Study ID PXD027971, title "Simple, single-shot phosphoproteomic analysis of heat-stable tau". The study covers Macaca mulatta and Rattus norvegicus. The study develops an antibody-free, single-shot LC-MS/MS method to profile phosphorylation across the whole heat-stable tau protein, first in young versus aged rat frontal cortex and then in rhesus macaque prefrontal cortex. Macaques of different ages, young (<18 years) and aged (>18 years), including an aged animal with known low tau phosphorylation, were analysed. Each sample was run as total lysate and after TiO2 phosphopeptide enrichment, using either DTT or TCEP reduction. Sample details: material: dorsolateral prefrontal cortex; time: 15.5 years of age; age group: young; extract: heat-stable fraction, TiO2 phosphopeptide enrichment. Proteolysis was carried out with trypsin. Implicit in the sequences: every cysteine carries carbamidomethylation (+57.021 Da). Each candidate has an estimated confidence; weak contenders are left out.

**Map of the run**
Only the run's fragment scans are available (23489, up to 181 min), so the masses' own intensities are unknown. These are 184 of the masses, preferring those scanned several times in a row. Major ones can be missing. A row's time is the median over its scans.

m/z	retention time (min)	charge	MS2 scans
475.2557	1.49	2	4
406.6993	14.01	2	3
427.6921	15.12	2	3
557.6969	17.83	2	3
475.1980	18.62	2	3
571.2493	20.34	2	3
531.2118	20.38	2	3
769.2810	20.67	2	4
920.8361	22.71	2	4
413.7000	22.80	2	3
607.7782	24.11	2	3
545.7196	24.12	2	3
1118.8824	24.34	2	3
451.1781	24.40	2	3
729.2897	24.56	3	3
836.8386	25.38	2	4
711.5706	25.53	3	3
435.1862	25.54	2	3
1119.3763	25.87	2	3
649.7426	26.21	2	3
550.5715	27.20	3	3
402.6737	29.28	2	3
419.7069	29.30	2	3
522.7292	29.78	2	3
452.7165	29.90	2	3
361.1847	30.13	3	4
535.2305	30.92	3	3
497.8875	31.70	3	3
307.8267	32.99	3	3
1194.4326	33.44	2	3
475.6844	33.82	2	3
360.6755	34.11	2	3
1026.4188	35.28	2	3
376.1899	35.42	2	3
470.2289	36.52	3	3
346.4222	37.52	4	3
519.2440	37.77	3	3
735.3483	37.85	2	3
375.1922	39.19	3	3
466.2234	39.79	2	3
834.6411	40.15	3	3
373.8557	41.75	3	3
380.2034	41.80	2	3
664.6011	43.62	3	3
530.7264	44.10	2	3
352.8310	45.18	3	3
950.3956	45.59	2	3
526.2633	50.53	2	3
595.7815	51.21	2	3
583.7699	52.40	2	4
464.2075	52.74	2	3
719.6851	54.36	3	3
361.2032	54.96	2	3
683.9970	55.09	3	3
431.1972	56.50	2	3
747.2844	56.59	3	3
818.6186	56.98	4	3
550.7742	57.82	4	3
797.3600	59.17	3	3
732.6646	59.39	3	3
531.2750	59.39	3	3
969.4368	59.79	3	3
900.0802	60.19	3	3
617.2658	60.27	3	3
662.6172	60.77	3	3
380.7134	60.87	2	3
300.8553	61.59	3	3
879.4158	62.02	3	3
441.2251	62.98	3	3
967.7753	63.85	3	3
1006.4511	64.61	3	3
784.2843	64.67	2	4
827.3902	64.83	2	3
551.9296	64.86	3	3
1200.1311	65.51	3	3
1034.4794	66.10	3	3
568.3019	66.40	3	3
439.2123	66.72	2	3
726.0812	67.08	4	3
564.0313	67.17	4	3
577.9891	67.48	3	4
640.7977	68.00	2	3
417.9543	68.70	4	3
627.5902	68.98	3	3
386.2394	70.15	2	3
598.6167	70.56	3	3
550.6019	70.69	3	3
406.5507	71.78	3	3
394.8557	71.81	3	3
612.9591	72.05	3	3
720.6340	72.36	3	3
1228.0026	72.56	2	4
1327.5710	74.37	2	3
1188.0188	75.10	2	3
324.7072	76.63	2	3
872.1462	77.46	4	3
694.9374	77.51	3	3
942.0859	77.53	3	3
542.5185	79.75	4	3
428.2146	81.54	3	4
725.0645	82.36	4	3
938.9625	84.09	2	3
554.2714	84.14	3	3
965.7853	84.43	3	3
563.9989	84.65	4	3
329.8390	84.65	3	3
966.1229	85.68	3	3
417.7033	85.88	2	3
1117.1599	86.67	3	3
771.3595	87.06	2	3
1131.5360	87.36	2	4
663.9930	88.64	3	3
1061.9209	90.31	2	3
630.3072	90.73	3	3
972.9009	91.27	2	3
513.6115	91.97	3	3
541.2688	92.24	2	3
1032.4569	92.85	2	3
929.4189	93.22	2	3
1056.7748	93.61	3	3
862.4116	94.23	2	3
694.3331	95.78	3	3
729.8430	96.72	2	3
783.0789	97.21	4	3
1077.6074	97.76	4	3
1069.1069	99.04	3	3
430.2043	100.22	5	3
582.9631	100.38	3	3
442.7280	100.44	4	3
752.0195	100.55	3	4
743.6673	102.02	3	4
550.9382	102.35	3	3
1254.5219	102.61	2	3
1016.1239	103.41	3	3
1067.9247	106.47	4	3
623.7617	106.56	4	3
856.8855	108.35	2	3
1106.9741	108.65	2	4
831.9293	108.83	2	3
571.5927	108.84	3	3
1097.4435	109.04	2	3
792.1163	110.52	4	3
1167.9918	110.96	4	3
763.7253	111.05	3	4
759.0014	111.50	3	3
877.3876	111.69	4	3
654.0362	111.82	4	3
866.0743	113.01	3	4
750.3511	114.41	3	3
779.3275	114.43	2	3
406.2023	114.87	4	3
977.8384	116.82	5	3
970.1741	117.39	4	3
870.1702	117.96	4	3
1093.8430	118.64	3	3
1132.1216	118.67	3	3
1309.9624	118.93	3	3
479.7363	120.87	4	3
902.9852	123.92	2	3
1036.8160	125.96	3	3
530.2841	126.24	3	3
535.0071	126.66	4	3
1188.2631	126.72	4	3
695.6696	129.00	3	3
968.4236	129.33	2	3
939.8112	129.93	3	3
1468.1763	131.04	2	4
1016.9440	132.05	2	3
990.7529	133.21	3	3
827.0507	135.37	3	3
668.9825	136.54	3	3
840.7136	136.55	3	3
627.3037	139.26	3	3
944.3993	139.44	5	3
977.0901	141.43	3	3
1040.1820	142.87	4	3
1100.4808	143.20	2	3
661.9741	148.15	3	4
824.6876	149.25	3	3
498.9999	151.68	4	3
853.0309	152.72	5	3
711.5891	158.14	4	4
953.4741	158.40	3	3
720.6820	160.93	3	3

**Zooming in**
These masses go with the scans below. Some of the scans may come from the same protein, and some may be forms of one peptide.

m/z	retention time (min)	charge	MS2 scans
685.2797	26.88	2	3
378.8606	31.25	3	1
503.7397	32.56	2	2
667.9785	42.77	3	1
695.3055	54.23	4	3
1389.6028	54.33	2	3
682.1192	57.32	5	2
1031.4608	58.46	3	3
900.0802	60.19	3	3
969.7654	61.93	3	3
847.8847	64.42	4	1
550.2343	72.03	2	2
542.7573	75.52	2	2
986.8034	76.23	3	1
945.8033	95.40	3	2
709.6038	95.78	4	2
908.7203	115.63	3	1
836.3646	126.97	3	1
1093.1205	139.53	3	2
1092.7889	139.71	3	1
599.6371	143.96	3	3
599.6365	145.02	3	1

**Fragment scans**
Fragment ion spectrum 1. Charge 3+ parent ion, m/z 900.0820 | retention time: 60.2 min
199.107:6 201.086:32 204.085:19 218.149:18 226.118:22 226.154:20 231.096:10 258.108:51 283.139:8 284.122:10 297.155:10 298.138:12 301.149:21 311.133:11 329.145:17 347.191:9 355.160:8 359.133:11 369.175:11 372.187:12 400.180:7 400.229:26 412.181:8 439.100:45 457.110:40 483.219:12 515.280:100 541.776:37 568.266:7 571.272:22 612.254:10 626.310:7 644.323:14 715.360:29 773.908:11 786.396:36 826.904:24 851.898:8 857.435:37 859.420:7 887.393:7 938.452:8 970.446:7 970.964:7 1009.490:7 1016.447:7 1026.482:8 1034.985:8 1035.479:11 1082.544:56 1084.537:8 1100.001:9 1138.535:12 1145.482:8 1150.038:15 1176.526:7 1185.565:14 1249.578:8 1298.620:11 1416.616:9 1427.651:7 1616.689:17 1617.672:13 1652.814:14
Putative IDs:
- AEGAATEEEGTPKESEPQAAAEPAEAK [0.99]
Fragment annotation:
515.280 y(5)+
1082.544 y(11)+
258.108 b(3)+
857.435 y(9)+
541.776 y(11)++
786.396 y(8)+
201.086 b(2)+
715.360 y(7)+
826.904 y(16)++
226.118 internal-PQ
571.272 internal-PKESE
301.149 a(4)+
226.154 internal-PK
218.149 y(2)+
329.145 b(4)+
1616.689 b(16)+
1150.038 y(22)++
644.323 y(6)+
1652.814 y(16)+
372.187 a(5)+
483.219 b(6)-H2O+
298.138 internal-AEP
1298.620 y(13)+
369.175 internal-AAEP
1035.479 y(20)++ M+1
311.133 b(4)-H2O+
231.096 internal-TE
612.254 b(7)-H2O+
297.155 internal-PQA
347.191 y(3)+
355.160 internal-EPQ
1249.578 y(25)++
1034.985 y(20)++
1427.651 y(14)+
400.180 b(5)+
1176.526 b(24)++
626.310 y(6)-H2O+
568.266 internal-PQAAAE
199.107 internal-TP

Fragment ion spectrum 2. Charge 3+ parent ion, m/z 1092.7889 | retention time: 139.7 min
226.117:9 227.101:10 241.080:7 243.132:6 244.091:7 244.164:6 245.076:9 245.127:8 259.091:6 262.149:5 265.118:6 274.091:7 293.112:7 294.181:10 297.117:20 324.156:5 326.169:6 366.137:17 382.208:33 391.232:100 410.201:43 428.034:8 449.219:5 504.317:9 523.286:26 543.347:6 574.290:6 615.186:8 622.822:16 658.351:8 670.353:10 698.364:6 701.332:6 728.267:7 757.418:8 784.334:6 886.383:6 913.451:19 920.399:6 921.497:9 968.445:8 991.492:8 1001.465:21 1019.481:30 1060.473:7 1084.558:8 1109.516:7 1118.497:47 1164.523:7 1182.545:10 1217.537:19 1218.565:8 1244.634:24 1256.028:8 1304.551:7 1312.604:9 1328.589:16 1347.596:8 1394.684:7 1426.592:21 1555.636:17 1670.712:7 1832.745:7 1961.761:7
Putative IDs:
- ELDEGRYGVYEDENYEVGS(ph)DDEEIPFK [0.90]
Fragment annotation:
391.232 y(3)+
1118.497 y(10)-H3PO4+
1019.481 b(9)+
1426.592 b(12)+
1001.465 b(9)-H2O+
1217.537 y(11)-H3PO4+
1555.636 b(13)+
1182.545 b(10)+
294.181 y(2)+
504.317 y(4)+
1832.745 b(15)+
1164.523 b(10)-H2O+
1961.761 b(16)+
920.399 b(8)+
243.132 b(2)+

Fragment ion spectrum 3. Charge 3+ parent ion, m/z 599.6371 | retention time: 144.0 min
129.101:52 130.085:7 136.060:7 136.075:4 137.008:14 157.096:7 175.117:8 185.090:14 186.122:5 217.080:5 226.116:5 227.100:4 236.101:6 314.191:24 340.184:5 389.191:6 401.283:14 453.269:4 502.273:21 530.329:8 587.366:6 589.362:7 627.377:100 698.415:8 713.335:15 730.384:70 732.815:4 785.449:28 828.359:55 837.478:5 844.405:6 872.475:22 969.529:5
Putative IDs:
- RYS(ph)LIDPSSAPELLR [0.99]
Fragment annotation:
627.377 y(5)+
730.384 b(6)-H3PO4+
828.359 b(6)+
785.449 y(7)+
314.191 y(5)++
872.475 y(8)+
502.273 b(4)-H3PO4+
713.335 b(5)+
185.090 internal-PS
401.283 y(3)+
698.415 y(6)+
175.117 y(1)+
530.329 y(4)+
157.096 internal-PS-CO
389.191 b(3)-H3PO4+
340.184 internal-PEL
969.529 y(9)+
227.100 internal-PE
136.075 imm. Y
453.269 internal-PELL

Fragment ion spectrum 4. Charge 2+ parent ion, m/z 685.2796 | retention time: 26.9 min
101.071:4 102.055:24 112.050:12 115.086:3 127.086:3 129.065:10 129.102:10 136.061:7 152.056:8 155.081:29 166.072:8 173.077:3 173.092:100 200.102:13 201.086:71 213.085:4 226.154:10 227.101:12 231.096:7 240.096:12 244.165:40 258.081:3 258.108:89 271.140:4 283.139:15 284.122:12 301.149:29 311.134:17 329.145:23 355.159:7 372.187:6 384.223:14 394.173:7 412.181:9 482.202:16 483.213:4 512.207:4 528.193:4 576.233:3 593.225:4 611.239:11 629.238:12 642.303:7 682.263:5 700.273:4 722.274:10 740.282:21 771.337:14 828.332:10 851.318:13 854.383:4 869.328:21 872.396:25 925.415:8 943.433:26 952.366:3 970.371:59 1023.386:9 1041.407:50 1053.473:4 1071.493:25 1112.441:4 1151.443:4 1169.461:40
Against scan 1, the neutral mass is about 1328.68 Da lighter. Recurring here: scan 1's b(2)+, b(3)+ and b(4)+.
Putative IDs:
- AEGAATEEEGT(ph)PK [0.99]
Fragment annotation:
173.092 a(2)+
258.108 b(3)+
201.086 b(2)+
970.371 y(8)+
1041.407 y(9)+
244.165 y(2)+
1169.461 y(11)+
301.149 a(4)+
943.433 y(9)-H3PO4+
1071.493 y(11)-H3PO4+
872.396 y(8)-H3PO4+
102.055 imm. E
329.145 b(4)+
740.282 y(6)+
869.328 y(7)+
311.134 b(4)-H2O+
482.202 y(4)+
384.223 y(4)-H3PO4+
200.102 internal-GAA
851.318 y(7)-H2O+
240.096 b(3)-H2O+
611.239 y(5)+
129.065 internal-GA
129.102 y(1)-H2O+
722.274 y(6)-H2O+
226.154 y(2)-H2O+
1023.386 y(9)-H2O+
231.096 internal-TE
642.303 y(6)-H3PO4+
1112.441 y(10)+
213.085 internal-TE-H2O
101.071 internal-GA-CO
512.207 y(9)-H2O++
593.225 y(5)-H2O+
1151.443 y(11)-H2O+
483.213 b(6)-H2O+
576.233 y(11)-H2O++
952.366 y(8)-H2O+

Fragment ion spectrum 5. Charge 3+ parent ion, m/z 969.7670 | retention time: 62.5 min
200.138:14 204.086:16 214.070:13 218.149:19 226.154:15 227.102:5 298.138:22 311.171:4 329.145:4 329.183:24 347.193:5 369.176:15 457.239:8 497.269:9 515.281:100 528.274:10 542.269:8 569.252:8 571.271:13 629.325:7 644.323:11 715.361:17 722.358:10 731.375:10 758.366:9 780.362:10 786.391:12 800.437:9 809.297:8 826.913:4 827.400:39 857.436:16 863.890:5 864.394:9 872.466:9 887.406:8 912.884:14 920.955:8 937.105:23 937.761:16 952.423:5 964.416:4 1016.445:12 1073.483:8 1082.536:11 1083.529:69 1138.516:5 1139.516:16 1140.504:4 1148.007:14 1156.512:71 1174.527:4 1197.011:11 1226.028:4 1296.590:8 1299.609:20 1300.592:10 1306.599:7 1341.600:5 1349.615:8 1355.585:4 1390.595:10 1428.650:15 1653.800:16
Relative to scan 1, the neutral mass is about 209.06 Da heavier. Recurring here: that scan's y(2)+, y(3)+, y(5)+, y(6)+, y(7)+, y(8)+ and y(9)+.
Putative IDs:
- KAEGAATEEEGTPKES(ph)EPQ(deam)AAAEPAEAK [0.90]
Fragment annotation:
515.281 y(5)+
1156.512 b(12)-H2O+
1083.529 y(11)+
329.183 b(3)+
937.105 parent-H3PO4+++
298.138 internal-PQ(deam)A
218.149 y(2)+
715.361 y(7)+
857.436 y(9)+
226.154 internal-PK
369.176 b(4)-NH3+
200.138 b(2)+
912.884 b(17)++
1148.007 b(23)-H3PO4++
786.391 y(8)+
1016.445 b(10)+
644.323 y(6)+
1197.011 b(23)++
528.274 b(6)+
758.366 b(8)+
497.269 y(5)-H2O+
864.394 b(17)-H3PO4++ M+1
887.406 b(9)+
457.239 b(5)+
1296.590 b(26)-H3PO4++
542.269 y(11)++
569.252 internal-PQ(deam)AAAE
1073.483 b(11)+
629.325 b(7)+
863.890 b(17)-H3PO4++
227.102 internal-EP
347.193 y(3)+
311.171 b(3)-H2O+
1226.028 y(23)++
1174.527 b(12)+
329.145 internal-AEGA

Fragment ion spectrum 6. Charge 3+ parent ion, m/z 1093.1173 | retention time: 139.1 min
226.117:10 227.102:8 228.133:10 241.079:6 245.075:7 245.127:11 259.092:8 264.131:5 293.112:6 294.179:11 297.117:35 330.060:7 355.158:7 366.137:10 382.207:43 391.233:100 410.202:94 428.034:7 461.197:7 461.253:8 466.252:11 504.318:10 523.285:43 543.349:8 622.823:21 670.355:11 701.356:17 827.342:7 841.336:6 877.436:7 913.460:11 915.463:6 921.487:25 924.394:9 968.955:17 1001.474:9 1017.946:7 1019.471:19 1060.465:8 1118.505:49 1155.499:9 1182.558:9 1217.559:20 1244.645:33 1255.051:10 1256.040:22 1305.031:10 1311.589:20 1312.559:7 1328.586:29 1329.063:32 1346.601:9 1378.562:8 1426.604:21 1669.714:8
Putative IDs:
- ELDEGRYGVYEDENYEVGS(ph)DDEEIPFK at M+1 [0.90]
Fragment annotation:
391.233 y(3)+
1118.505 y(10)-H3PO4+
1426.604 b(12)+
1217.559 y(11)-H3PO4+
1311.589 b(11)+
1019.471 b(9)+
294.179 y(2)+
504.318 y(4)+
1346.601 y(12)-H3PO4+
1182.558 b(10)+
1001.474 b(9)-H2O+
1669.714 b(14)+
877.436 y(7)+

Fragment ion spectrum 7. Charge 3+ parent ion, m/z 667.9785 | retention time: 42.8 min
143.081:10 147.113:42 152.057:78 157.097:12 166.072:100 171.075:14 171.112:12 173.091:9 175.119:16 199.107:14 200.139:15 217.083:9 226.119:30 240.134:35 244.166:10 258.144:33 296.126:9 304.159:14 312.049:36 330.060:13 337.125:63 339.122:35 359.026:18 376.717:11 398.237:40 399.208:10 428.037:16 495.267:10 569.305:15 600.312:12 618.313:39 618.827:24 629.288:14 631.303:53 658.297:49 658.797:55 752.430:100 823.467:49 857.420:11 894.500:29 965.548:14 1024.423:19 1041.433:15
Putative IDs:
- QSSGPSSS(ph)PAAAAAPEKPGPK [0.40]
- QS(ph)SGPSSSPAAAAAPEKPGPK [0.15]
- QSS(ph)GPSSSPAAAAAPEKPGPK [0.15]
- QSSGPS(ph)SSPAAAAAPEKPGPK [0.15]
Fragment annotation, taking the likeliest candidate:
752.430 y(7)+
823.467 y(8)+
147.113 y(1)+
398.237 y(4)+
240.134 internal-PAA
894.500 y(9)+
965.548 y(10)+
376.717 y(7)++
244.166 y(2)+

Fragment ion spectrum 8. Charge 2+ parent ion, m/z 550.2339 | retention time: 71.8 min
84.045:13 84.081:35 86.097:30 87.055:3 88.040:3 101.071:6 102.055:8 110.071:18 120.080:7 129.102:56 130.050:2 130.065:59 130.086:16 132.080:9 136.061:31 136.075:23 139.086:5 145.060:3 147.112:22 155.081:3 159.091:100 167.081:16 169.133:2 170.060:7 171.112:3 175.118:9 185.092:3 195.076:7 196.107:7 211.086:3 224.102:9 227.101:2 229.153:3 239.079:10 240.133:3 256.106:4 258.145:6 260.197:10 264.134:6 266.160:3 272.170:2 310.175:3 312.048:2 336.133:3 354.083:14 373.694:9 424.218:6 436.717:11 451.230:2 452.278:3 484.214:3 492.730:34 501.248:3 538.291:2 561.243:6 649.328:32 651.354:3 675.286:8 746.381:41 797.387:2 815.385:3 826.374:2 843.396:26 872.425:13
Putative IDs:
- WS(ph)PPQNYK [0.99]
Fragment annotation:
159.091 imm. W
129.102 y(1)-H2O+
746.381 y(6)+
84.081 imm. K-NH3
649.328 y(5)+
136.075 imm. Y
147.112 y(1)+
130.086 y(1)-NH3+
354.083 b(2)+
84.045 imm. Q-NH3
373.694 y(6)++
424.218 y(3)+
101.071 imm. Q
256.106 b(2)-H3PO4+
310.175 y(2)+
87.055 imm. N
501.248 parent-H3PO4++

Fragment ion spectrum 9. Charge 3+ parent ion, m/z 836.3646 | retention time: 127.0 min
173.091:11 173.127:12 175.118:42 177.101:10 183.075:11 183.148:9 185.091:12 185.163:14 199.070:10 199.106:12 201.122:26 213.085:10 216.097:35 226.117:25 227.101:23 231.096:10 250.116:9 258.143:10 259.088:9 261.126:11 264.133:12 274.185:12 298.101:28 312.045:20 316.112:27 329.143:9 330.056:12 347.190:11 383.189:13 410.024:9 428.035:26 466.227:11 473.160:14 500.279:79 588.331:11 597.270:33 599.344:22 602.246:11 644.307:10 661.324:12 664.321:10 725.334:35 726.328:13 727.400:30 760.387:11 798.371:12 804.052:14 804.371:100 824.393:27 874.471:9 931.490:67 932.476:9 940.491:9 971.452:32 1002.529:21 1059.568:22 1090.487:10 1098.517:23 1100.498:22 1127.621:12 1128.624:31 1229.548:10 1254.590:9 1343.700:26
Putative IDs: unknown

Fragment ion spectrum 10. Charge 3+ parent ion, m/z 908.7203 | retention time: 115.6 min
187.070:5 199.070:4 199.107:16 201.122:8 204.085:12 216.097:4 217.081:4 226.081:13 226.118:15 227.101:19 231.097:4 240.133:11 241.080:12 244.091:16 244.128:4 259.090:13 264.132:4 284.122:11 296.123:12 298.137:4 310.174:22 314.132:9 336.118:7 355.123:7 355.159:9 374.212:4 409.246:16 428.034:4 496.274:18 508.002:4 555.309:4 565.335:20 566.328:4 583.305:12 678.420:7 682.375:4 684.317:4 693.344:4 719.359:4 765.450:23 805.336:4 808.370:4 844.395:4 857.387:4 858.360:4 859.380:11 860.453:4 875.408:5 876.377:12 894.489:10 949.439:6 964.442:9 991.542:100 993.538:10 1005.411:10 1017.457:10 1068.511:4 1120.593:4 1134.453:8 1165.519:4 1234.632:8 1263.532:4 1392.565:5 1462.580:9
Putative IDs:
- AAYGDLS(ph)SEEEEENEPESLGVVYK [0.60]
- AAYGDLSS(ph)EEEEENEPESLGVVYK [0.40]
Fragment annotation, taking the likeliest candidate:
991.542 y(9)+
765.450 y(7)+
310.174 y(2)+
565.335 y(5)+
227.101 internal-EP
496.274 y(9)++
199.107 internal-EP-CO
244.091 internal-EN
409.246 y(3)+
259.090 internal-EE
226.081 internal-EN-H2O
241.080 internal-EE-H2O
296.123 internal-PES-H2O
583.305 internal-PESLGV
876.377 b(9)-H3PO4+
1005.411 b(10)-H3PO4+
894.489 y(8)+
314.132 internal-PES
1134.453 b(11)-H3PO4+
1234.632 y(11)+
201.122 internal-SL
336.118 internal-YGD
678.420 y(6)+
1392.565 b(13)-H3PO4+
216.097 internal-EN-CO
231.097 internal-EE-CO
1120.593 y(10)+
199.070 internal-SE-H2O
217.081 internal-SE

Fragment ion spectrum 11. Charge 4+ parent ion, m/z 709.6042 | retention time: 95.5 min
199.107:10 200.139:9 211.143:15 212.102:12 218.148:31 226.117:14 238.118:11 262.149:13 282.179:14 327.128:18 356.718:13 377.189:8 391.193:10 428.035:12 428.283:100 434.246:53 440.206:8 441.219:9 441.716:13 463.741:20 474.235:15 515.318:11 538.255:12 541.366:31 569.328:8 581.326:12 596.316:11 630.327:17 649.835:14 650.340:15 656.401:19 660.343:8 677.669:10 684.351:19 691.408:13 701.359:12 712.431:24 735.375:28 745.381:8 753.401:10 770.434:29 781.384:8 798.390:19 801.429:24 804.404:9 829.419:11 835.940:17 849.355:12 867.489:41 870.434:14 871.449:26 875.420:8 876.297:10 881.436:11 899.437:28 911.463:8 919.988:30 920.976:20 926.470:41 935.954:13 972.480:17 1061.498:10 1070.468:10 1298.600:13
Putative IDs:
- TPEKLDNTPAS(ph)PPRSPAEPNDIPIAK [0.95]
Fragment annotation:
428.283 y(4)+
434.246 y(8)++
867.489 y(8)+
218.148 y(2)+
541.366 y(5)+
919.988 y(18)-H3PO4++
770.434 y(7)+
899.437 b(8)+
871.449 a(8)+
801.429 y(15)++
798.390 b(7)+
684.351 b(6)+
327.128 internal-PND
835.940 y(16)-H3PO4++
211.143 internal-IP
282.179 internal-PIA
935.954 b(18)-H3PO4++
212.102 internal-PN
881.436 b(8)-H2O+
753.401 y(7)-NH3+
199.107 b(2)+
441.219 b(8)-H2O++
200.139 y(2)-H2O+
569.328 b(5)+

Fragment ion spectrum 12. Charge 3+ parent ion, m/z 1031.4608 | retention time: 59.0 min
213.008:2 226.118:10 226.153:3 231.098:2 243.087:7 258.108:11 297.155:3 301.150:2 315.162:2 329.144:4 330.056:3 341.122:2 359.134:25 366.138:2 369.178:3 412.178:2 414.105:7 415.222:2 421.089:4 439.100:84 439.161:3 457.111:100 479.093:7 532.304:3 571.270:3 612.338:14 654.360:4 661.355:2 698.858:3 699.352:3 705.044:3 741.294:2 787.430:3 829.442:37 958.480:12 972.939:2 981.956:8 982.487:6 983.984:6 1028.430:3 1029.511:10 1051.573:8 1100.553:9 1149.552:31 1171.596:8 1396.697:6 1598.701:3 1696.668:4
Putative IDs:
- AEGAATEEEGT(ph)PKESEPQAAAEPAEAKEGK [0.50]
- AEGAAT(ph)EEEGTPKESEPQAAAEPAEAKEGK [0.40]
Fragment annotation, taking the likeliest candidate:
829.442 y(8)+
958.480 y(9)+
258.108 b(3)+
1029.511 y(10)+
1100.553 y(11)+
1171.596 y(12)+
983.984 y(19)++
1396.697 y(14)+
329.144 b(4)+
1696.668 b(16)+
698.858 y(14)++
297.155 internal-PQA
571.270 internal-PKESE
532.304 y(5)+
1028.430 b(11)-H3PO4+
1598.701 b(16)-H3PO4+
741.294 b(8)-H2O+
415.222 y(8)++
661.355 y(6)+
301.150 a(4)+
315.162 y(3)-H2O+

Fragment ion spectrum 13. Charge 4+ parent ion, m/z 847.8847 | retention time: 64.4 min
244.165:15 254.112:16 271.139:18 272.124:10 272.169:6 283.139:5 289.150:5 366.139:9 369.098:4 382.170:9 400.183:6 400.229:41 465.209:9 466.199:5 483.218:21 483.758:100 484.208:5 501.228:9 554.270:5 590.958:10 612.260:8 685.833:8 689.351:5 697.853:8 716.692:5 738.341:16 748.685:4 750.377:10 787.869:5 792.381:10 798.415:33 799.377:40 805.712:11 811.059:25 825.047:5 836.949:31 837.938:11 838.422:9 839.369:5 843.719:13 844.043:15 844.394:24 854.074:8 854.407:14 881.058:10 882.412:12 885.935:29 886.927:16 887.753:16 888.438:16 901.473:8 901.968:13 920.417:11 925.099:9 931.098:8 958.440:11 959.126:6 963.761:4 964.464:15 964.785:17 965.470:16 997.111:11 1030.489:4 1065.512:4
Putative IDs:
- EAAQTETEGGGNSEQEPVVGERS(ph)PPRTDQPR [0.90]
Fragment annotation:
483.758 y(8)++
400.229 y(3)+
836.949 y(15)-H3PO4++
885.935 y(15)++
483.218 b(5)-H2O+
271.139 internal-AAQ
738.341 y(12)++
254.112 b(3)-H2O+
843.719 y(23)+++
901.968 y(16)-H3PO4++ M+1
805.712 y(21)+++
920.417 y(25)+++
590.958 y(15)+++
272.124 b(3)+
501.228 b(5)+
382.170 b(4)-H2O+
612.260 b(6)-H2O+
901.473 y(16)-H3PO4++
272.169 y(2)+
400.183 b(4)+
689.351 y(12)-H3PO4++
787.869 y(13)++
484.208 b(5)-NH3+
748.685 y(19)+++

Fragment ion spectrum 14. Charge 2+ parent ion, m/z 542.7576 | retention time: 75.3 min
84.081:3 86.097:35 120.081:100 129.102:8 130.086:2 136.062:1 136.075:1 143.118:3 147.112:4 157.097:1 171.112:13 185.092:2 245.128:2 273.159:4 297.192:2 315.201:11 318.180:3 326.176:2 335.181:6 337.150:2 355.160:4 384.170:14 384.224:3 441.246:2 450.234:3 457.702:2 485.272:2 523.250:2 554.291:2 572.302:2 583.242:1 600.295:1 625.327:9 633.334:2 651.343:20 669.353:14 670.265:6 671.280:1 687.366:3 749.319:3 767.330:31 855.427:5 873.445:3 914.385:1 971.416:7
Putative IDs:
- IGFPSTS(ph)PAK [0.90]
- IGFPST(ph)SPAK [0.05]
Fragment annotation, taking the likeliest candidate:
120.081 imm. F
86.097 imm. L/I
767.330 y(7)+
669.353 y(7)-H3PO4+
384.170 y(7)++
171.112 b(2)+
315.201 y(3)+
129.102 y(1)-H2O+
971.416 y(9)+
335.181 y(7)-H3PO4++
147.112 y(1)+
749.319 y(7)-H2O+
84.081 imm. K-NH3
384.224 y(4)-H3PO4+
318.180 b(3)+
143.118 a(2)+
873.445 y(9)-H3PO4+
572.302 y(6)-H3PO4+
457.702 y(8)++
485.272 y(5)-H3PO4+
185.092 internal-PS
297.192 y(3)-H2O+
130.086 y(1)-NH3+
245.128 internal-FP
583.242 y(5)+
157.097 internal-PS-CO

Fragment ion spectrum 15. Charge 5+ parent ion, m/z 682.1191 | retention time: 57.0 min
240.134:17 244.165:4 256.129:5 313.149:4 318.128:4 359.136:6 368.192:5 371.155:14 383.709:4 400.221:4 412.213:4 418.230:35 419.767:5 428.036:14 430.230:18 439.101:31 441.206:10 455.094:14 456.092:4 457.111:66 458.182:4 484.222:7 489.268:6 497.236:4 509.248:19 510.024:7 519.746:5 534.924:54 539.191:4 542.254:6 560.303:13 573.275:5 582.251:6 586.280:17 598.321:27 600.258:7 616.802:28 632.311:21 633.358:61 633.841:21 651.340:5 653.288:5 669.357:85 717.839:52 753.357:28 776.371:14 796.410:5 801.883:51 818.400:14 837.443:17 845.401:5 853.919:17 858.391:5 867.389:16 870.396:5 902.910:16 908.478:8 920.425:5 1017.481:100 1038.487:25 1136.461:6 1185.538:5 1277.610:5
Putative IDs:
- KTEAPAAPAAQETKS(ph)DGAPASDSKPGSSEAAPSSK [0.60]
- KTEAPAAPAAQET(ph)KSDGAPASDSKPGSSEAAPSSK [0.35]
Fragment annotation, taking the likeliest candidate:
1017.481 y(11)+
669.357 b(7)+
534.924 y(17)+++
717.839 y(15)++
801.883 y(17)++
418.230 y(4)+
616.802 y(13)++
753.357 y(16)++
598.321 b(6)+
509.248 y(11)++
430.230 b(4)+
240.134 internal-APA
837.443 b(9)+
853.919 b(18)-H3PO4++
586.280 internal-PASDSK
867.389 b(17)++
902.910 b(18)++
776.371 y(8)+
818.400 b(17)-H3PO4++
371.155 internal-PASD
560.303 y(6)+
908.478 b(10)+
489.268 y(5)+
256.129 internal-PAS
845.401 y(9)-H2O+
651.340 b(7)-H2O+
368.192 internal-PAAQ
920.425 y(10)+
858.391 b(17)-H2O++
412.213 b(4)-H2O+
383.709 b(8)++
400.221 y(4)-H2O+
497.236 internal-PAAQE

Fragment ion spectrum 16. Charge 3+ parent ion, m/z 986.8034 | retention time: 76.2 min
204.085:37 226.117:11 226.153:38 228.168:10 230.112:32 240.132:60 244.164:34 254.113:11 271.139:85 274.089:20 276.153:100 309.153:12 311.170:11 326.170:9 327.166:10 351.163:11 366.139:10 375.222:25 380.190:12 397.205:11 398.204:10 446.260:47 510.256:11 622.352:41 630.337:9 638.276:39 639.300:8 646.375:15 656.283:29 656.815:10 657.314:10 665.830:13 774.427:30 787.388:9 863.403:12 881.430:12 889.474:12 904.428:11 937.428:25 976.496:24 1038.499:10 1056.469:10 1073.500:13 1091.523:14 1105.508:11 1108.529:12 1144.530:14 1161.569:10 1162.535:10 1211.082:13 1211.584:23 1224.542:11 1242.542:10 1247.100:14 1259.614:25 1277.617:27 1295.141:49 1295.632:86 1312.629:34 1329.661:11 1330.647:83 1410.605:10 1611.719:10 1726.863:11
Putative IDs:
- AQAPAAS(ph)AEEPKPVEAPAAN(deam)SDQTVAVKE at M+1 [0.90]
Fragment annotation:
276.153 y(2)+
1295.632 y(26)-H3PO4++ M+1
271.139 b(3)+
1330.647 y(13)+
240.132 internal-APA
1295.141 y(26)-H3PO4++
446.260 y(4)+
622.352 internal-PKPVEA
226.153 internal-PK
1312.629 y(13)-H2O+
230.112 internal-QT
774.427 y(7)+
656.283 b(13)-NH3++
375.222 y(3)+
976.496 y(9)+
1211.584 y(24)-H3PO4++ M+1
646.375 y(6)+
1091.523 y(10)+
1144.530 y(11)-H2O+
1211.082 y(24)-H3PO4++
1073.500 y(10)-H2O+
665.830 y(13)++
889.474 y(8)+
1224.542 y(23)++
254.113 b(3)-NH3+
1329.661 b(14)-H3PO4+
397.205 internal-PVEA
311.170 internal-APAA
351.163 b(4)-NH3+
1726.863 y(17)+
1410.605 b(14)-NH3+
657.314 y(13)-NH3++
656.815 y(13)-H2O++
228.168 internal-VK
326.170 internal-PVE

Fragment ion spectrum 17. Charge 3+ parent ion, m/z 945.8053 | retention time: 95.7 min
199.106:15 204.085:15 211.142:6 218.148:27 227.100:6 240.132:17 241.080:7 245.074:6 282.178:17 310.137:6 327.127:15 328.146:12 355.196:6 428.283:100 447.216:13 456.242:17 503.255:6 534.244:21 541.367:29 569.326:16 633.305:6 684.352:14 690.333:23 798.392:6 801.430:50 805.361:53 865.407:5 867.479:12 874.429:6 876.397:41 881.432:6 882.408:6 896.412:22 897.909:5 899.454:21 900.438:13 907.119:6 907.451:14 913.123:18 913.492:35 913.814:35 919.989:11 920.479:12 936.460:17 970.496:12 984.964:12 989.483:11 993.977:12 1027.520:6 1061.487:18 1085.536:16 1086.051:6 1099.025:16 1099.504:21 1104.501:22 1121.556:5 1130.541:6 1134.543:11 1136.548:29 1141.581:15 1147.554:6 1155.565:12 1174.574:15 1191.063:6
The same neutral mass as scan 11, in a different charge state and at about the same time. Recurring here: that scan's b(5)+, b(6)+, b(7)+, y(2)+, y(4)+, y(5)+, y(8)+ and y(15)++.
Putative IDs:
- TPEKLDNTPAS(ph)PPRSPAEPNDIPIAK [0.90]
Fragment annotation:
428.283 y(4)+
801.430 y(15)++
876.397 b(16)-NH3++
1136.548 b(11)-H3PO4+
541.367 y(5)+
218.148 y(2)+
456.242 b(4)+
282.178 internal-PIA
1099.025 b(21)-H3PO4++
569.326 b(5)+
199.106 b(2)+
1141.581 y(22)-H3PO4++
327.127 internal-PND
684.352 b(6)+
1155.565 b(22)-H3PO4++
328.146 b(3)+
867.479 y(8)+
919.989 y(18)-H3PO4++
211.142 internal-IP
882.408 b(8)-NH3+
798.392 b(7)+
355.196 internal-PEK
310.137 b(3)-H2O+
227.100 internal-PE
881.432 b(8)-H2O+
1027.520 y(20)-H3PO4++

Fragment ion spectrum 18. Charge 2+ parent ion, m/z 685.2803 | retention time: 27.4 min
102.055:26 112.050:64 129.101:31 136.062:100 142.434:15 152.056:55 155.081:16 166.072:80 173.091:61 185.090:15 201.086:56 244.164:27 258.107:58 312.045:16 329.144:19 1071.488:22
The same precursor as scan 4. Recurring here: that scan's b(2)+, b(3)+, b(4)+ and y(2)+.
Putative IDs:
- AEGAATEEEGT(ph)PK [0.60]
- AEGAAT(ph)EEEGTPK [0.30]
Fragment annotation, taking the likeliest candidate:
173.091 a(2)+
258.107 b(3)+
201.086 b(2)+
129.101 y(1)-H2O+
244.164 y(2)+
102.055 imm. E
1071.488 y(11)-H3PO4+
329.144 b(4)+

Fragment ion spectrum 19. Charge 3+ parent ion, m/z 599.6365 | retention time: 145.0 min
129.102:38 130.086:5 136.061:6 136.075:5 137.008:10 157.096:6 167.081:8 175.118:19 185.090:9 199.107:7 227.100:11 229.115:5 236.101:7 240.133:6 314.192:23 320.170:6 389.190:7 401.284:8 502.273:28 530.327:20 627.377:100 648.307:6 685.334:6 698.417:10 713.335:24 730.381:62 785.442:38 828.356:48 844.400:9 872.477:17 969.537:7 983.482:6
Same precursor as scan 3. Shared peaks include that scan's y(3)+, y(4)+, y(5)+, y(5)++, y(6)+, y(7)+, y(8)+ and y(9)+.
Putative IDs:
- RYS(ph)LIDPSSAPELLR [0.99]
Fragment annotation:
627.377 y(5)+
730.381 b(6)-H3PO4+
828.356 b(6)+
785.442 y(7)+
502.273 b(4)-H3PO4+
713.335 b(5)+
314.192 y(5)++
530.327 y(4)+
175.118 y(1)+
872.477 y(8)+
227.100 internal-PE
698.417 y(6)+
185.090 internal-PS
401.284 y(3)+
167.081 internal-PS-H2O
389.190 b(3)-H3PO4+
969.537 y(9)+
199.107 internal-PE-CO
320.170 b(2)+
157.096 internal-PS-CO
685.334 a(5)+
229.115 internal-ID
136.075 imm. Y

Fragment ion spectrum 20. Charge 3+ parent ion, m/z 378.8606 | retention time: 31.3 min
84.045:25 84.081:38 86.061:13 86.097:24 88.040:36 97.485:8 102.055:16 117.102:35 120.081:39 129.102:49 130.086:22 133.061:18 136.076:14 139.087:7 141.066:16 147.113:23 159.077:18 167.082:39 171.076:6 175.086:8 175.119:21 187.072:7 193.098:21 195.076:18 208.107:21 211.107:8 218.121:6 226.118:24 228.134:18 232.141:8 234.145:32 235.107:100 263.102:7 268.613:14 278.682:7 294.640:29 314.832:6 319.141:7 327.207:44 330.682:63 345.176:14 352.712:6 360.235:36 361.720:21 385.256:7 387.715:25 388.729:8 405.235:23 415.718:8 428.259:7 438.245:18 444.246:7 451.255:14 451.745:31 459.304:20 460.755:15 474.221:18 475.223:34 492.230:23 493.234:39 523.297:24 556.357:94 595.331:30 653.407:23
Putative IDs:
- VQSS(ph)PPVGRK [0.95]
Fragment annotation:
556.357 y(5)+
129.102 y(1)-H2O+
327.207 y(6)++
84.081 imm. K-NH3
360.235 y(3)+
84.045 imm. Q-NH3
405.235 y(8)-H3PO4++
653.407 y(6)+
147.113 y(1)+
130.086 y(1)-NH3+
361.720 y(7)-H3PO4++
459.304 y(4)+
228.134 b(2)+
211.107 b(2)-NH3+
278.682 y(5)++

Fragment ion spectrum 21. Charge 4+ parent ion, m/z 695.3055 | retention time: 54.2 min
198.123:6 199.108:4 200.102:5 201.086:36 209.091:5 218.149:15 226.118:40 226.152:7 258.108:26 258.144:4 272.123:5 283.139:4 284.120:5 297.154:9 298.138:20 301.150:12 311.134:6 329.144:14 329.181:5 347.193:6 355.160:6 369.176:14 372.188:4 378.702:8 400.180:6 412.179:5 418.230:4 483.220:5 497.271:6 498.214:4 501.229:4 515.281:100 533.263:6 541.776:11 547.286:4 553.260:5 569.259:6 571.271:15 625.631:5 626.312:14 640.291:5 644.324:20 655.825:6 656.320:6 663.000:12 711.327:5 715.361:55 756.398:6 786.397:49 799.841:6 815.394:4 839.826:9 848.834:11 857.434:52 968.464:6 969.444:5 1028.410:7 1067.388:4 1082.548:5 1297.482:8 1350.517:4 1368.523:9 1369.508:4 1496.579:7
Against scan 1, the neutral mass is about 79.97 Da heavier. The peaks in common include that scan's y(3)+, y(5)+, y(6)+, y(7)+, y(8)+, y(9)+, y(11)+ and y(11)++.
Putative IDs:
- AEGAATEEEGT(ph)PKESEPQAAAEPAEAK [0.75]
- AEGAATEEEGTPKES(ph)EPQAAAEPAEAK [0.20]
- AEGAAT(ph)EEEGTPKESEPQAAAEPAEAK [0.05]
Fragment annotation, taking the likeliest candidate:
515.281 y(5)+
715.361 y(7)+
857.434 y(9)+
786.397 y(8)+
226.118 internal-PQ
201.086 b(2)+
258.108 b(3)+
298.138 internal-AEP
644.324 y(6)+
571.271 internal-PKESE
218.149 y(2)+
369.176 internal-AAEP
626.312 y(6)-H2O+
329.144 b(4)+
301.150 a(4)+
541.776 y(11)++
848.834 b(16)++
297.154 internal-PQA
839.826 b(16)-H2O++
1028.410 b(11)-H3PO4+
968.464 y(10)-NH3+
198.123 internal-PQ-CO
799.841 b(16)-H3PO4++
400.180 b(5)+
311.134 b(4)-H2O+
355.160 internal-EPQ
533.263 y(11)-NH3++
497.271 y(5)-H2O+
347.193 y(3)+
483.220 b(6)-H2O+
272.123 internal-AAE
329.181 y(3)-H2O+
1082.548 y(11)+
200.102 internal-QA
258.144 y(5)++
418.230 y(4)+
372.188 a(5)+
501.229 b(6)+

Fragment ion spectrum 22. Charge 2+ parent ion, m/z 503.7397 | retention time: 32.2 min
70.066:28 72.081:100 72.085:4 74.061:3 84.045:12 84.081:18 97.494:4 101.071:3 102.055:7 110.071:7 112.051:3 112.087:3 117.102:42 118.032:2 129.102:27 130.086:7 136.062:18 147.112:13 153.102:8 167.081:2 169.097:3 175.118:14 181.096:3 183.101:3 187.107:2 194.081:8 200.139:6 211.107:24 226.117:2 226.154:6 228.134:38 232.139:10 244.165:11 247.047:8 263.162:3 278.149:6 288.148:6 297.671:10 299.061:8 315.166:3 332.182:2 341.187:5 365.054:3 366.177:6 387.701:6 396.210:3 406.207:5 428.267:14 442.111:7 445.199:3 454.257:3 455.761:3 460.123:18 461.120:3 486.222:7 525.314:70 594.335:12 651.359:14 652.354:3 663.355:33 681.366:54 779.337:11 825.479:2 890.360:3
Compared with scan 20, the neutral mass is about 128.10 Da lighter. Shared peaks include that scan's b(2)+. Moved by the same mass, divided by the ion's charge: scan 20's y(3)+ to 232.139 (y(2)+ here), y(6)+ to 525.314 (y(5)+ here), y(6)++ to 263.162 (y(5)++ here).
Putative IDs:
- VQSS(ph)PPVGR [0.99]
Fragment annotation:
72.081 imm. V
525.314 y(5)+
681.366 y(7)-H3PO4+
228.134 b(2)+
70.066 imm. P
211.107 b(2)-NH3+
175.118 y(1)+
594.335 y(6)-H3PO4+
84.045 imm. Q-NH3
779.337 y(7)+
232.139 y(2)+
297.671 y(6)-H3PO4++
200.139 a(2)+
341.187 y(7)-H3PO4++
445.199 y(8)-H2O++
112.087 imm. R-NH3
101.071 imm. Q
263.162 y(5)++
315.166 b(3)+

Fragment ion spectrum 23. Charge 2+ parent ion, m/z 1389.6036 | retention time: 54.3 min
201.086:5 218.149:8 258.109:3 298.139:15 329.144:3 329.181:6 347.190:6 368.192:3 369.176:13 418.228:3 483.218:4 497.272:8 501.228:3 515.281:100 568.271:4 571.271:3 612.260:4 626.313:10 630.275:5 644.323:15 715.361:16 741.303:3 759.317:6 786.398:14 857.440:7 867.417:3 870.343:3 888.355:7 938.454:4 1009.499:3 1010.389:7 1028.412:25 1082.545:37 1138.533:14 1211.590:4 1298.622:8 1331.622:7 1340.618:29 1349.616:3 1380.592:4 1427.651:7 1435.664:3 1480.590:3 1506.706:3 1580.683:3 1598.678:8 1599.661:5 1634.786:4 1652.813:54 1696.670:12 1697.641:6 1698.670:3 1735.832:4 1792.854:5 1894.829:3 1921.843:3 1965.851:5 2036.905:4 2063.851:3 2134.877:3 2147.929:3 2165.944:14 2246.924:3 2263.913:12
Against scan 1, the neutral mass is about 79.97 Da heavier. Shared peaks include scan 1's y(6)+, y(7)+, y(8)+, y(9)+, y(11)+, y(13)+, y(14)+ and y(16)+. Moved by the same mass: that scan's b(16)+ to 1696.670.
Putative IDs:
- AEGAATEEEGT(ph)PKESEPQAAAEPAEAK [0.99]
Fragment annotation:
515.281 y(5)+
1652.813 y(16)+
1082.545 y(11)+
1340.618 parent-H3PO4++
1028.412 b(11)-H3PO4+
715.361 y(7)+
644.323 y(6)+
298.139 internal-AEP
786.398 y(8)+
2165.944 b(22)-H3PO4+
369.176 internal-AAEP
1696.670 b(16)+
2263.913 b(22)+
626.313 y(6)-H2O+
1298.622 y(13)+
1598.678 b(16)-H3PO4+
218.149 y(2)+
497.272 y(5)-H2O+
1427.651 y(14)+
888.355 b(9)+
857.440 y(9)+
329.181 y(3)-H2O+
347.190 y(3)+
759.317 b(8)+
630.275 b(7)+
1965.851 b(20)-H3PO4+
1792.854 y(18)-H3PO4+
201.086 b(2)+
612.260 b(7)-H2O+
1735.832 y(17)-H3PO4+
1380.592 parent-H2O++
1211.590 y(12)+
483.218 b(6)-H2O+
568.271 internal-PQAAAE
1634.786 y(16)-H2O+
2036.905 b(21)-H3PO4+
1480.590 b(14)+
501.228 b(6)+
870.343 b(9)-H2O+
258.109 b(3)+
418.228 y(4)+
741.303 b(8)-H2O+
1894.829 b(19)-H3PO4+
2063.851 b(20)+
2134.877 b(21)+
329.144 b(4)+
571.271 internal-PKESE
368.192 internal-PQAA

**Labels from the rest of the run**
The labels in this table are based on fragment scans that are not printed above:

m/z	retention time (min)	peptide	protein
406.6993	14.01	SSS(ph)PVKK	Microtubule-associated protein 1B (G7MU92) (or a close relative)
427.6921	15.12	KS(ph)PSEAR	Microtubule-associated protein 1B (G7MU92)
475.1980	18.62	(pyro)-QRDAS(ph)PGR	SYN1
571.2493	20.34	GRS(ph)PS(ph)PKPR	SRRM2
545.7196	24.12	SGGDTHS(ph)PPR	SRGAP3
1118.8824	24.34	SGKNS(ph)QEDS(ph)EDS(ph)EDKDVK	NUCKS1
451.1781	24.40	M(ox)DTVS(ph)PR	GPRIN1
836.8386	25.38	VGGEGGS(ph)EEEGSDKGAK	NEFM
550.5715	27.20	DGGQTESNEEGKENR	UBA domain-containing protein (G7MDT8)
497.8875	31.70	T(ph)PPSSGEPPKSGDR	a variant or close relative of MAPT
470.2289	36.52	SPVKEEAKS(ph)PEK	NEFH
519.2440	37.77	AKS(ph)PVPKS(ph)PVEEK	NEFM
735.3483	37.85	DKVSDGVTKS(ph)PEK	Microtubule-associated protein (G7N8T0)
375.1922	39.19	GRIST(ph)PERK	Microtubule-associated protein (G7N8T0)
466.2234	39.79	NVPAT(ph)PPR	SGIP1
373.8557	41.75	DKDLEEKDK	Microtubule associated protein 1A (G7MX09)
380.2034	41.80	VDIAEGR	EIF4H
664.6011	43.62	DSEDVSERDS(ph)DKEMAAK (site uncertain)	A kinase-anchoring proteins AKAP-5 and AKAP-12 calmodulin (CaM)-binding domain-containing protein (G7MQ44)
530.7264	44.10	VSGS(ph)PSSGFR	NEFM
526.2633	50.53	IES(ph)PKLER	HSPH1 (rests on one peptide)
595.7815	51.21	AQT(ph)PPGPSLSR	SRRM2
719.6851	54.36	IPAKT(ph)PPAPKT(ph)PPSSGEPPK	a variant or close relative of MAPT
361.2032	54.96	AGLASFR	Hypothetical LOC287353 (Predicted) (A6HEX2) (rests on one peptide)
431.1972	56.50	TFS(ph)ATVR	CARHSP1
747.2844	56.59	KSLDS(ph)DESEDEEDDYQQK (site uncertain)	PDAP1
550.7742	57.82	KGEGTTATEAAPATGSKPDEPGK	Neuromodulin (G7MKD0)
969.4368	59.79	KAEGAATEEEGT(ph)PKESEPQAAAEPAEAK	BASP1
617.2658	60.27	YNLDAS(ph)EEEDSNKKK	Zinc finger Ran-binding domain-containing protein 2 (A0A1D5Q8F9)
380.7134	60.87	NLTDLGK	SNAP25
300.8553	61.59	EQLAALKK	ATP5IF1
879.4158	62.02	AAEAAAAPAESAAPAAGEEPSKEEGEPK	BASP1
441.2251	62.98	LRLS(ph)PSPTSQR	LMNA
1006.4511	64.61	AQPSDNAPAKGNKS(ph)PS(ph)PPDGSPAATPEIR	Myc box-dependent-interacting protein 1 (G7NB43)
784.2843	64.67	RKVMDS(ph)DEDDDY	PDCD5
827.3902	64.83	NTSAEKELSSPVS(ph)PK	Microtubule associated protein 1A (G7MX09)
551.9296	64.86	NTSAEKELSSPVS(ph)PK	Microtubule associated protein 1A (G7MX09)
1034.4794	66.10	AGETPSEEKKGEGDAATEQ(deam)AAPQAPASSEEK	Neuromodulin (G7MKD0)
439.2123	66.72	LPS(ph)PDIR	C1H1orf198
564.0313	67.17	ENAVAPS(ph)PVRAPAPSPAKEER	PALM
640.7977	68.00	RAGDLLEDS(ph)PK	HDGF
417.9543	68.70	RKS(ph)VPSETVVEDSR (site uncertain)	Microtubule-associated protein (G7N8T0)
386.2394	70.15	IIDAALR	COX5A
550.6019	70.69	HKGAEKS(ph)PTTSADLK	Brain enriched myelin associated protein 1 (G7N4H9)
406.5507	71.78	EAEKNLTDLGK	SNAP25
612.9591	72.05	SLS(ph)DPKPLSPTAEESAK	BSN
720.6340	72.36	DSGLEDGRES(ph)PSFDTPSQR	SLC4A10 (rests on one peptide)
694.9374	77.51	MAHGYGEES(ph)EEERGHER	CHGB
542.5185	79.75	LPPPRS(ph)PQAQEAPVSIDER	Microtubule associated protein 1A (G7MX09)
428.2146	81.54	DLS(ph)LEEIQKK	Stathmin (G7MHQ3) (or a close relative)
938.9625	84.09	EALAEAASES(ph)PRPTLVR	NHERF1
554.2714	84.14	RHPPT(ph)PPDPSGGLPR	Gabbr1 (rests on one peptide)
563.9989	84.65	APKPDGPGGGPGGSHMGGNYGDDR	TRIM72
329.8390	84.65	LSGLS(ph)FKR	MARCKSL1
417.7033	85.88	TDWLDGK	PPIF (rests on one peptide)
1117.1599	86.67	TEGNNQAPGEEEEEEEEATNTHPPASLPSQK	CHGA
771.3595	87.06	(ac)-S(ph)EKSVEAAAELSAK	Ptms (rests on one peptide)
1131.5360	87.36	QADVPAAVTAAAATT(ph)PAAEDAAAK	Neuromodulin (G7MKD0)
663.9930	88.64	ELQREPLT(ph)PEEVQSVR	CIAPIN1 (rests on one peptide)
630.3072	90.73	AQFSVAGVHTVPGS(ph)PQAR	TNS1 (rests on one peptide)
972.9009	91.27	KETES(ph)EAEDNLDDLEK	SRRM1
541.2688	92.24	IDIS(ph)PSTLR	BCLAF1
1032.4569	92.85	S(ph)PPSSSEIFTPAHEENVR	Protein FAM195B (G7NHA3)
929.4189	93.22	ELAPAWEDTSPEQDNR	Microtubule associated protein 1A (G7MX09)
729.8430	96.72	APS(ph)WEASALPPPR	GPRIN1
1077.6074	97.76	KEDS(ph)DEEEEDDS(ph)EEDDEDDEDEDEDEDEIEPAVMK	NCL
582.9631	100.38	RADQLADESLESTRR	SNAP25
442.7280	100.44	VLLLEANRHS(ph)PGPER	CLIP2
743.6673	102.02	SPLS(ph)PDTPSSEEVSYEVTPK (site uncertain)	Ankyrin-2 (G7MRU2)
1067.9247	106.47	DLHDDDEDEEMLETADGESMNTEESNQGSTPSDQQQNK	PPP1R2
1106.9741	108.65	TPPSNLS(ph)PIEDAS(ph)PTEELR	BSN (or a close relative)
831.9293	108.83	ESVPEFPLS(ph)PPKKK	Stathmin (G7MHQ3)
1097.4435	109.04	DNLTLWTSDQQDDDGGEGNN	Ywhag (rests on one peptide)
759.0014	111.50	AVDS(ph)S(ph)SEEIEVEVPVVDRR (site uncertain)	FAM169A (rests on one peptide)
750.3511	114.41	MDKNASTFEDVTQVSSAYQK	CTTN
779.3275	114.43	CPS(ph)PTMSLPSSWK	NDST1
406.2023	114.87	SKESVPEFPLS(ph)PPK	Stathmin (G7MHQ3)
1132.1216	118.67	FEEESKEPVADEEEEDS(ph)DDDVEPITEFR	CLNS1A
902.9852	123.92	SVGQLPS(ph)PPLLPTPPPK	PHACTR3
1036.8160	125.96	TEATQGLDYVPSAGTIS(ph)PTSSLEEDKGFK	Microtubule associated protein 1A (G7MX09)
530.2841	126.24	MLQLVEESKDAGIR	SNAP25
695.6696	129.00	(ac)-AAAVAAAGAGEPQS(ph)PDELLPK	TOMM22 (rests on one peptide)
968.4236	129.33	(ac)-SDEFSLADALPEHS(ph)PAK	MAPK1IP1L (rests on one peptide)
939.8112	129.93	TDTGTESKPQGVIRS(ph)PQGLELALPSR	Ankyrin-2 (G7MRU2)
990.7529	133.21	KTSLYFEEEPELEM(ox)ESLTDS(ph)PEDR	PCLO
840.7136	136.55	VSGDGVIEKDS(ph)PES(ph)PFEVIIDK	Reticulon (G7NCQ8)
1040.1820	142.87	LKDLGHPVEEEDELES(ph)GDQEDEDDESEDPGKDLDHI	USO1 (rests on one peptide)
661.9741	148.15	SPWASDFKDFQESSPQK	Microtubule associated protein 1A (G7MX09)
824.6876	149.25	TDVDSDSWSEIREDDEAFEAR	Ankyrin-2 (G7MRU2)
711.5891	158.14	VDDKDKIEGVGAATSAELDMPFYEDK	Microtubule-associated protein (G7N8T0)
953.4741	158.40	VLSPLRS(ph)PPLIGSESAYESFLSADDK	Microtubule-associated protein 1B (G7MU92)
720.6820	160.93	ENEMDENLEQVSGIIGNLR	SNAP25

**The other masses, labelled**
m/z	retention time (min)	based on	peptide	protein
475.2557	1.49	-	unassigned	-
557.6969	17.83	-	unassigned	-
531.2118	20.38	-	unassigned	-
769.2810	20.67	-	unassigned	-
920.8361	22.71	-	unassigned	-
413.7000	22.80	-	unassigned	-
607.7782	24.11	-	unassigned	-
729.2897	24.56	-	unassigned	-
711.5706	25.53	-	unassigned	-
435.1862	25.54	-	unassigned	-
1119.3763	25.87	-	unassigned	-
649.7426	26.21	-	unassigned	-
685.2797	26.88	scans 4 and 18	AEGAATEEEGT(ph)PK	BASP1
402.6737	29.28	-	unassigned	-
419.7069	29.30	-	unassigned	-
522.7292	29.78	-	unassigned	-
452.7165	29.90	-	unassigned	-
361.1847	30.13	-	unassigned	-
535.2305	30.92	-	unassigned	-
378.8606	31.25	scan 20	VQSS(ph)PPVGRK	TACC2
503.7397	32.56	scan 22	VQSS(ph)PPVGR	TACC2
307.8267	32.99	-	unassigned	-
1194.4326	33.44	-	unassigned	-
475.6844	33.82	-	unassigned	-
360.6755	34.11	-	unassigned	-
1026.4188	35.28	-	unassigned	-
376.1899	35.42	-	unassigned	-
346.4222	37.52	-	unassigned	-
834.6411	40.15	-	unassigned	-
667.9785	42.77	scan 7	QSSGPSSS(ph)PAAAAAPEKPGPK (only a guess)	CLIP2, if the peptide is right
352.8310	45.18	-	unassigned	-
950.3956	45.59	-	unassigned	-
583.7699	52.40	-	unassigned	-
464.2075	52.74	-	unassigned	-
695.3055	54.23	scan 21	AEGAATEEEGT(ph)PKESEPQAAAEPAEAK (site uncertain)	BASP1
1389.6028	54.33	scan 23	AEGAATEEEGT(ph)PKESEPQAAAEPAEAK	BASP1
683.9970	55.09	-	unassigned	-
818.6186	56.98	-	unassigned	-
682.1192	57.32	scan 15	KTEAPAAPAAQETKS(ph)DGAPASDSKPGSSEAAPSSK (site uncertain)	BASP1
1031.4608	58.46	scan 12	AEGAATEEEGT(ph)PKESEPQAAAEPAEAKEGK (site uncertain)	BASP1
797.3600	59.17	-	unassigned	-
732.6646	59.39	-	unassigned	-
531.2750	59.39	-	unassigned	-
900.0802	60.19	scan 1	AEGAATEEEGTPKESEPQAAAEPAEAK	BASP1
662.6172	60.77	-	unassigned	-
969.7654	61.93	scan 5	KAEGAATEEEGTPKES(ph)EPQ(deam)AAAEPAEAK	BASP1
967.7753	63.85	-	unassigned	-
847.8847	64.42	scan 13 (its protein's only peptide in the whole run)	EAAQTETEGGGNSEQEPVVGERS(ph)PPRTDQPR	MBLAC1 (rests on one peptide)
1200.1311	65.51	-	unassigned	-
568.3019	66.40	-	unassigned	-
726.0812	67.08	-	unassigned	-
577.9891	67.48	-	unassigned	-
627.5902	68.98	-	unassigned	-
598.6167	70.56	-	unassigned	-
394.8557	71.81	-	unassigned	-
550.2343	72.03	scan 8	WS(ph)PPQNYK	ZFYVE19
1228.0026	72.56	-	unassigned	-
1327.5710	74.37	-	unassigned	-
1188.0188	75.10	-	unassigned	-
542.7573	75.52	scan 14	IGFPSTS(ph)PAK (site uncertain)	CLIP2
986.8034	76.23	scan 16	AQAPAAS(ph)AEEPKPVEAPAAN(deam)SDQTVAVKE at M+1	BASP1
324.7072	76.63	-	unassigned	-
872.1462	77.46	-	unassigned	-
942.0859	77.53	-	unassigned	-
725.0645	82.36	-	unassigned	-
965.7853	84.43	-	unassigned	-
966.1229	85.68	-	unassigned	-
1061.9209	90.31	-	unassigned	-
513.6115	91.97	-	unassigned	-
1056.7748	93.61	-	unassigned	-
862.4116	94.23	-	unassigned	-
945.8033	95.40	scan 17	TPEKLDNTPAS(ph)PPRSPAEPNDIPIAK	TACC2
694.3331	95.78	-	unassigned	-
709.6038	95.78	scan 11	TPEKLDNTPAS(ph)PPRSPAEPNDIPIAK	TACC2
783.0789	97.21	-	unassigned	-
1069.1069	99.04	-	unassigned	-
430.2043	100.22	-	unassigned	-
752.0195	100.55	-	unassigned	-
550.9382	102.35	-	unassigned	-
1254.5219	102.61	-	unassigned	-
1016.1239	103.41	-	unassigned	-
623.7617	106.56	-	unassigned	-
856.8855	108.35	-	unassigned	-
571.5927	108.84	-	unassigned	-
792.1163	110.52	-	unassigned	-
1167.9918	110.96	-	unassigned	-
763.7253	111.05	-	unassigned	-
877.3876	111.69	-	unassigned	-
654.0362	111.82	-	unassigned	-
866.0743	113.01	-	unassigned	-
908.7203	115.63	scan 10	AAYGDLS(ph)SEEEEENEPESLGVVYK (site uncertain)	RNF113A
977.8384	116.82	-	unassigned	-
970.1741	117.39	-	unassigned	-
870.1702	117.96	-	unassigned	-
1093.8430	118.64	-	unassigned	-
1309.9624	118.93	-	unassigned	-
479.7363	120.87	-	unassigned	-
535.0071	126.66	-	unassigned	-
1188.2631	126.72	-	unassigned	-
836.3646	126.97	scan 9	unassigned	-
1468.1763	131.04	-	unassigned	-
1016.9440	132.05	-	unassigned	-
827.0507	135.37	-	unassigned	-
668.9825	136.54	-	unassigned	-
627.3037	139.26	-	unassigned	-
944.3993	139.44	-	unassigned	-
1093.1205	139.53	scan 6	ELDEGRYGVYEDENYEVGS(ph)DDEEIPFK at M+1	RNF113A
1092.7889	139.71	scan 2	ELDEGRYGVYEDENYEVGS(ph)DDEEIPFK	RNF113A
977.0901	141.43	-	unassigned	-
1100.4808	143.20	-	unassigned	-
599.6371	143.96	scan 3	RYS(ph)LIDPSSAPELLR	CLIP2
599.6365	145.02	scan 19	RYS(ph)LIDPSSAPELLR	CLIP2
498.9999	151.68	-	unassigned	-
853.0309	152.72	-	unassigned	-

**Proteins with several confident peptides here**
- Scans 1, 4, 5, 12, 15, 16, 18, 21 and 23: 6 peptides of Brain abundant membrane attached signal protein 1 (BASP1, H9ERL9). These scans cover residues 25-55, 150-184 and 199-227 of its 227 residues.
- Scans 2, 6 and 10: 2 peptides of RING finger protein 113A (RNF113A, F6V216). These scans cover residues 78-101 and 235-261 of its 344 residues.
- Scans 3, 14 and 19: 2 peptides of CAP-Gly domain containing linker protein 2 (CLIP2, I2CUS1). These scans cover residues 288-297 and 971-985 of its 1046 residues. Scan 7 may belong here too.
- Scans 11, 17, 20 and 22: 3 peptides of Transforming acidic coiled-coil containing protein 2 (TACC2, A0A5F7ZJ61). These scans cover residues 2248-2257 and 2332-2357 of its 2998 residues.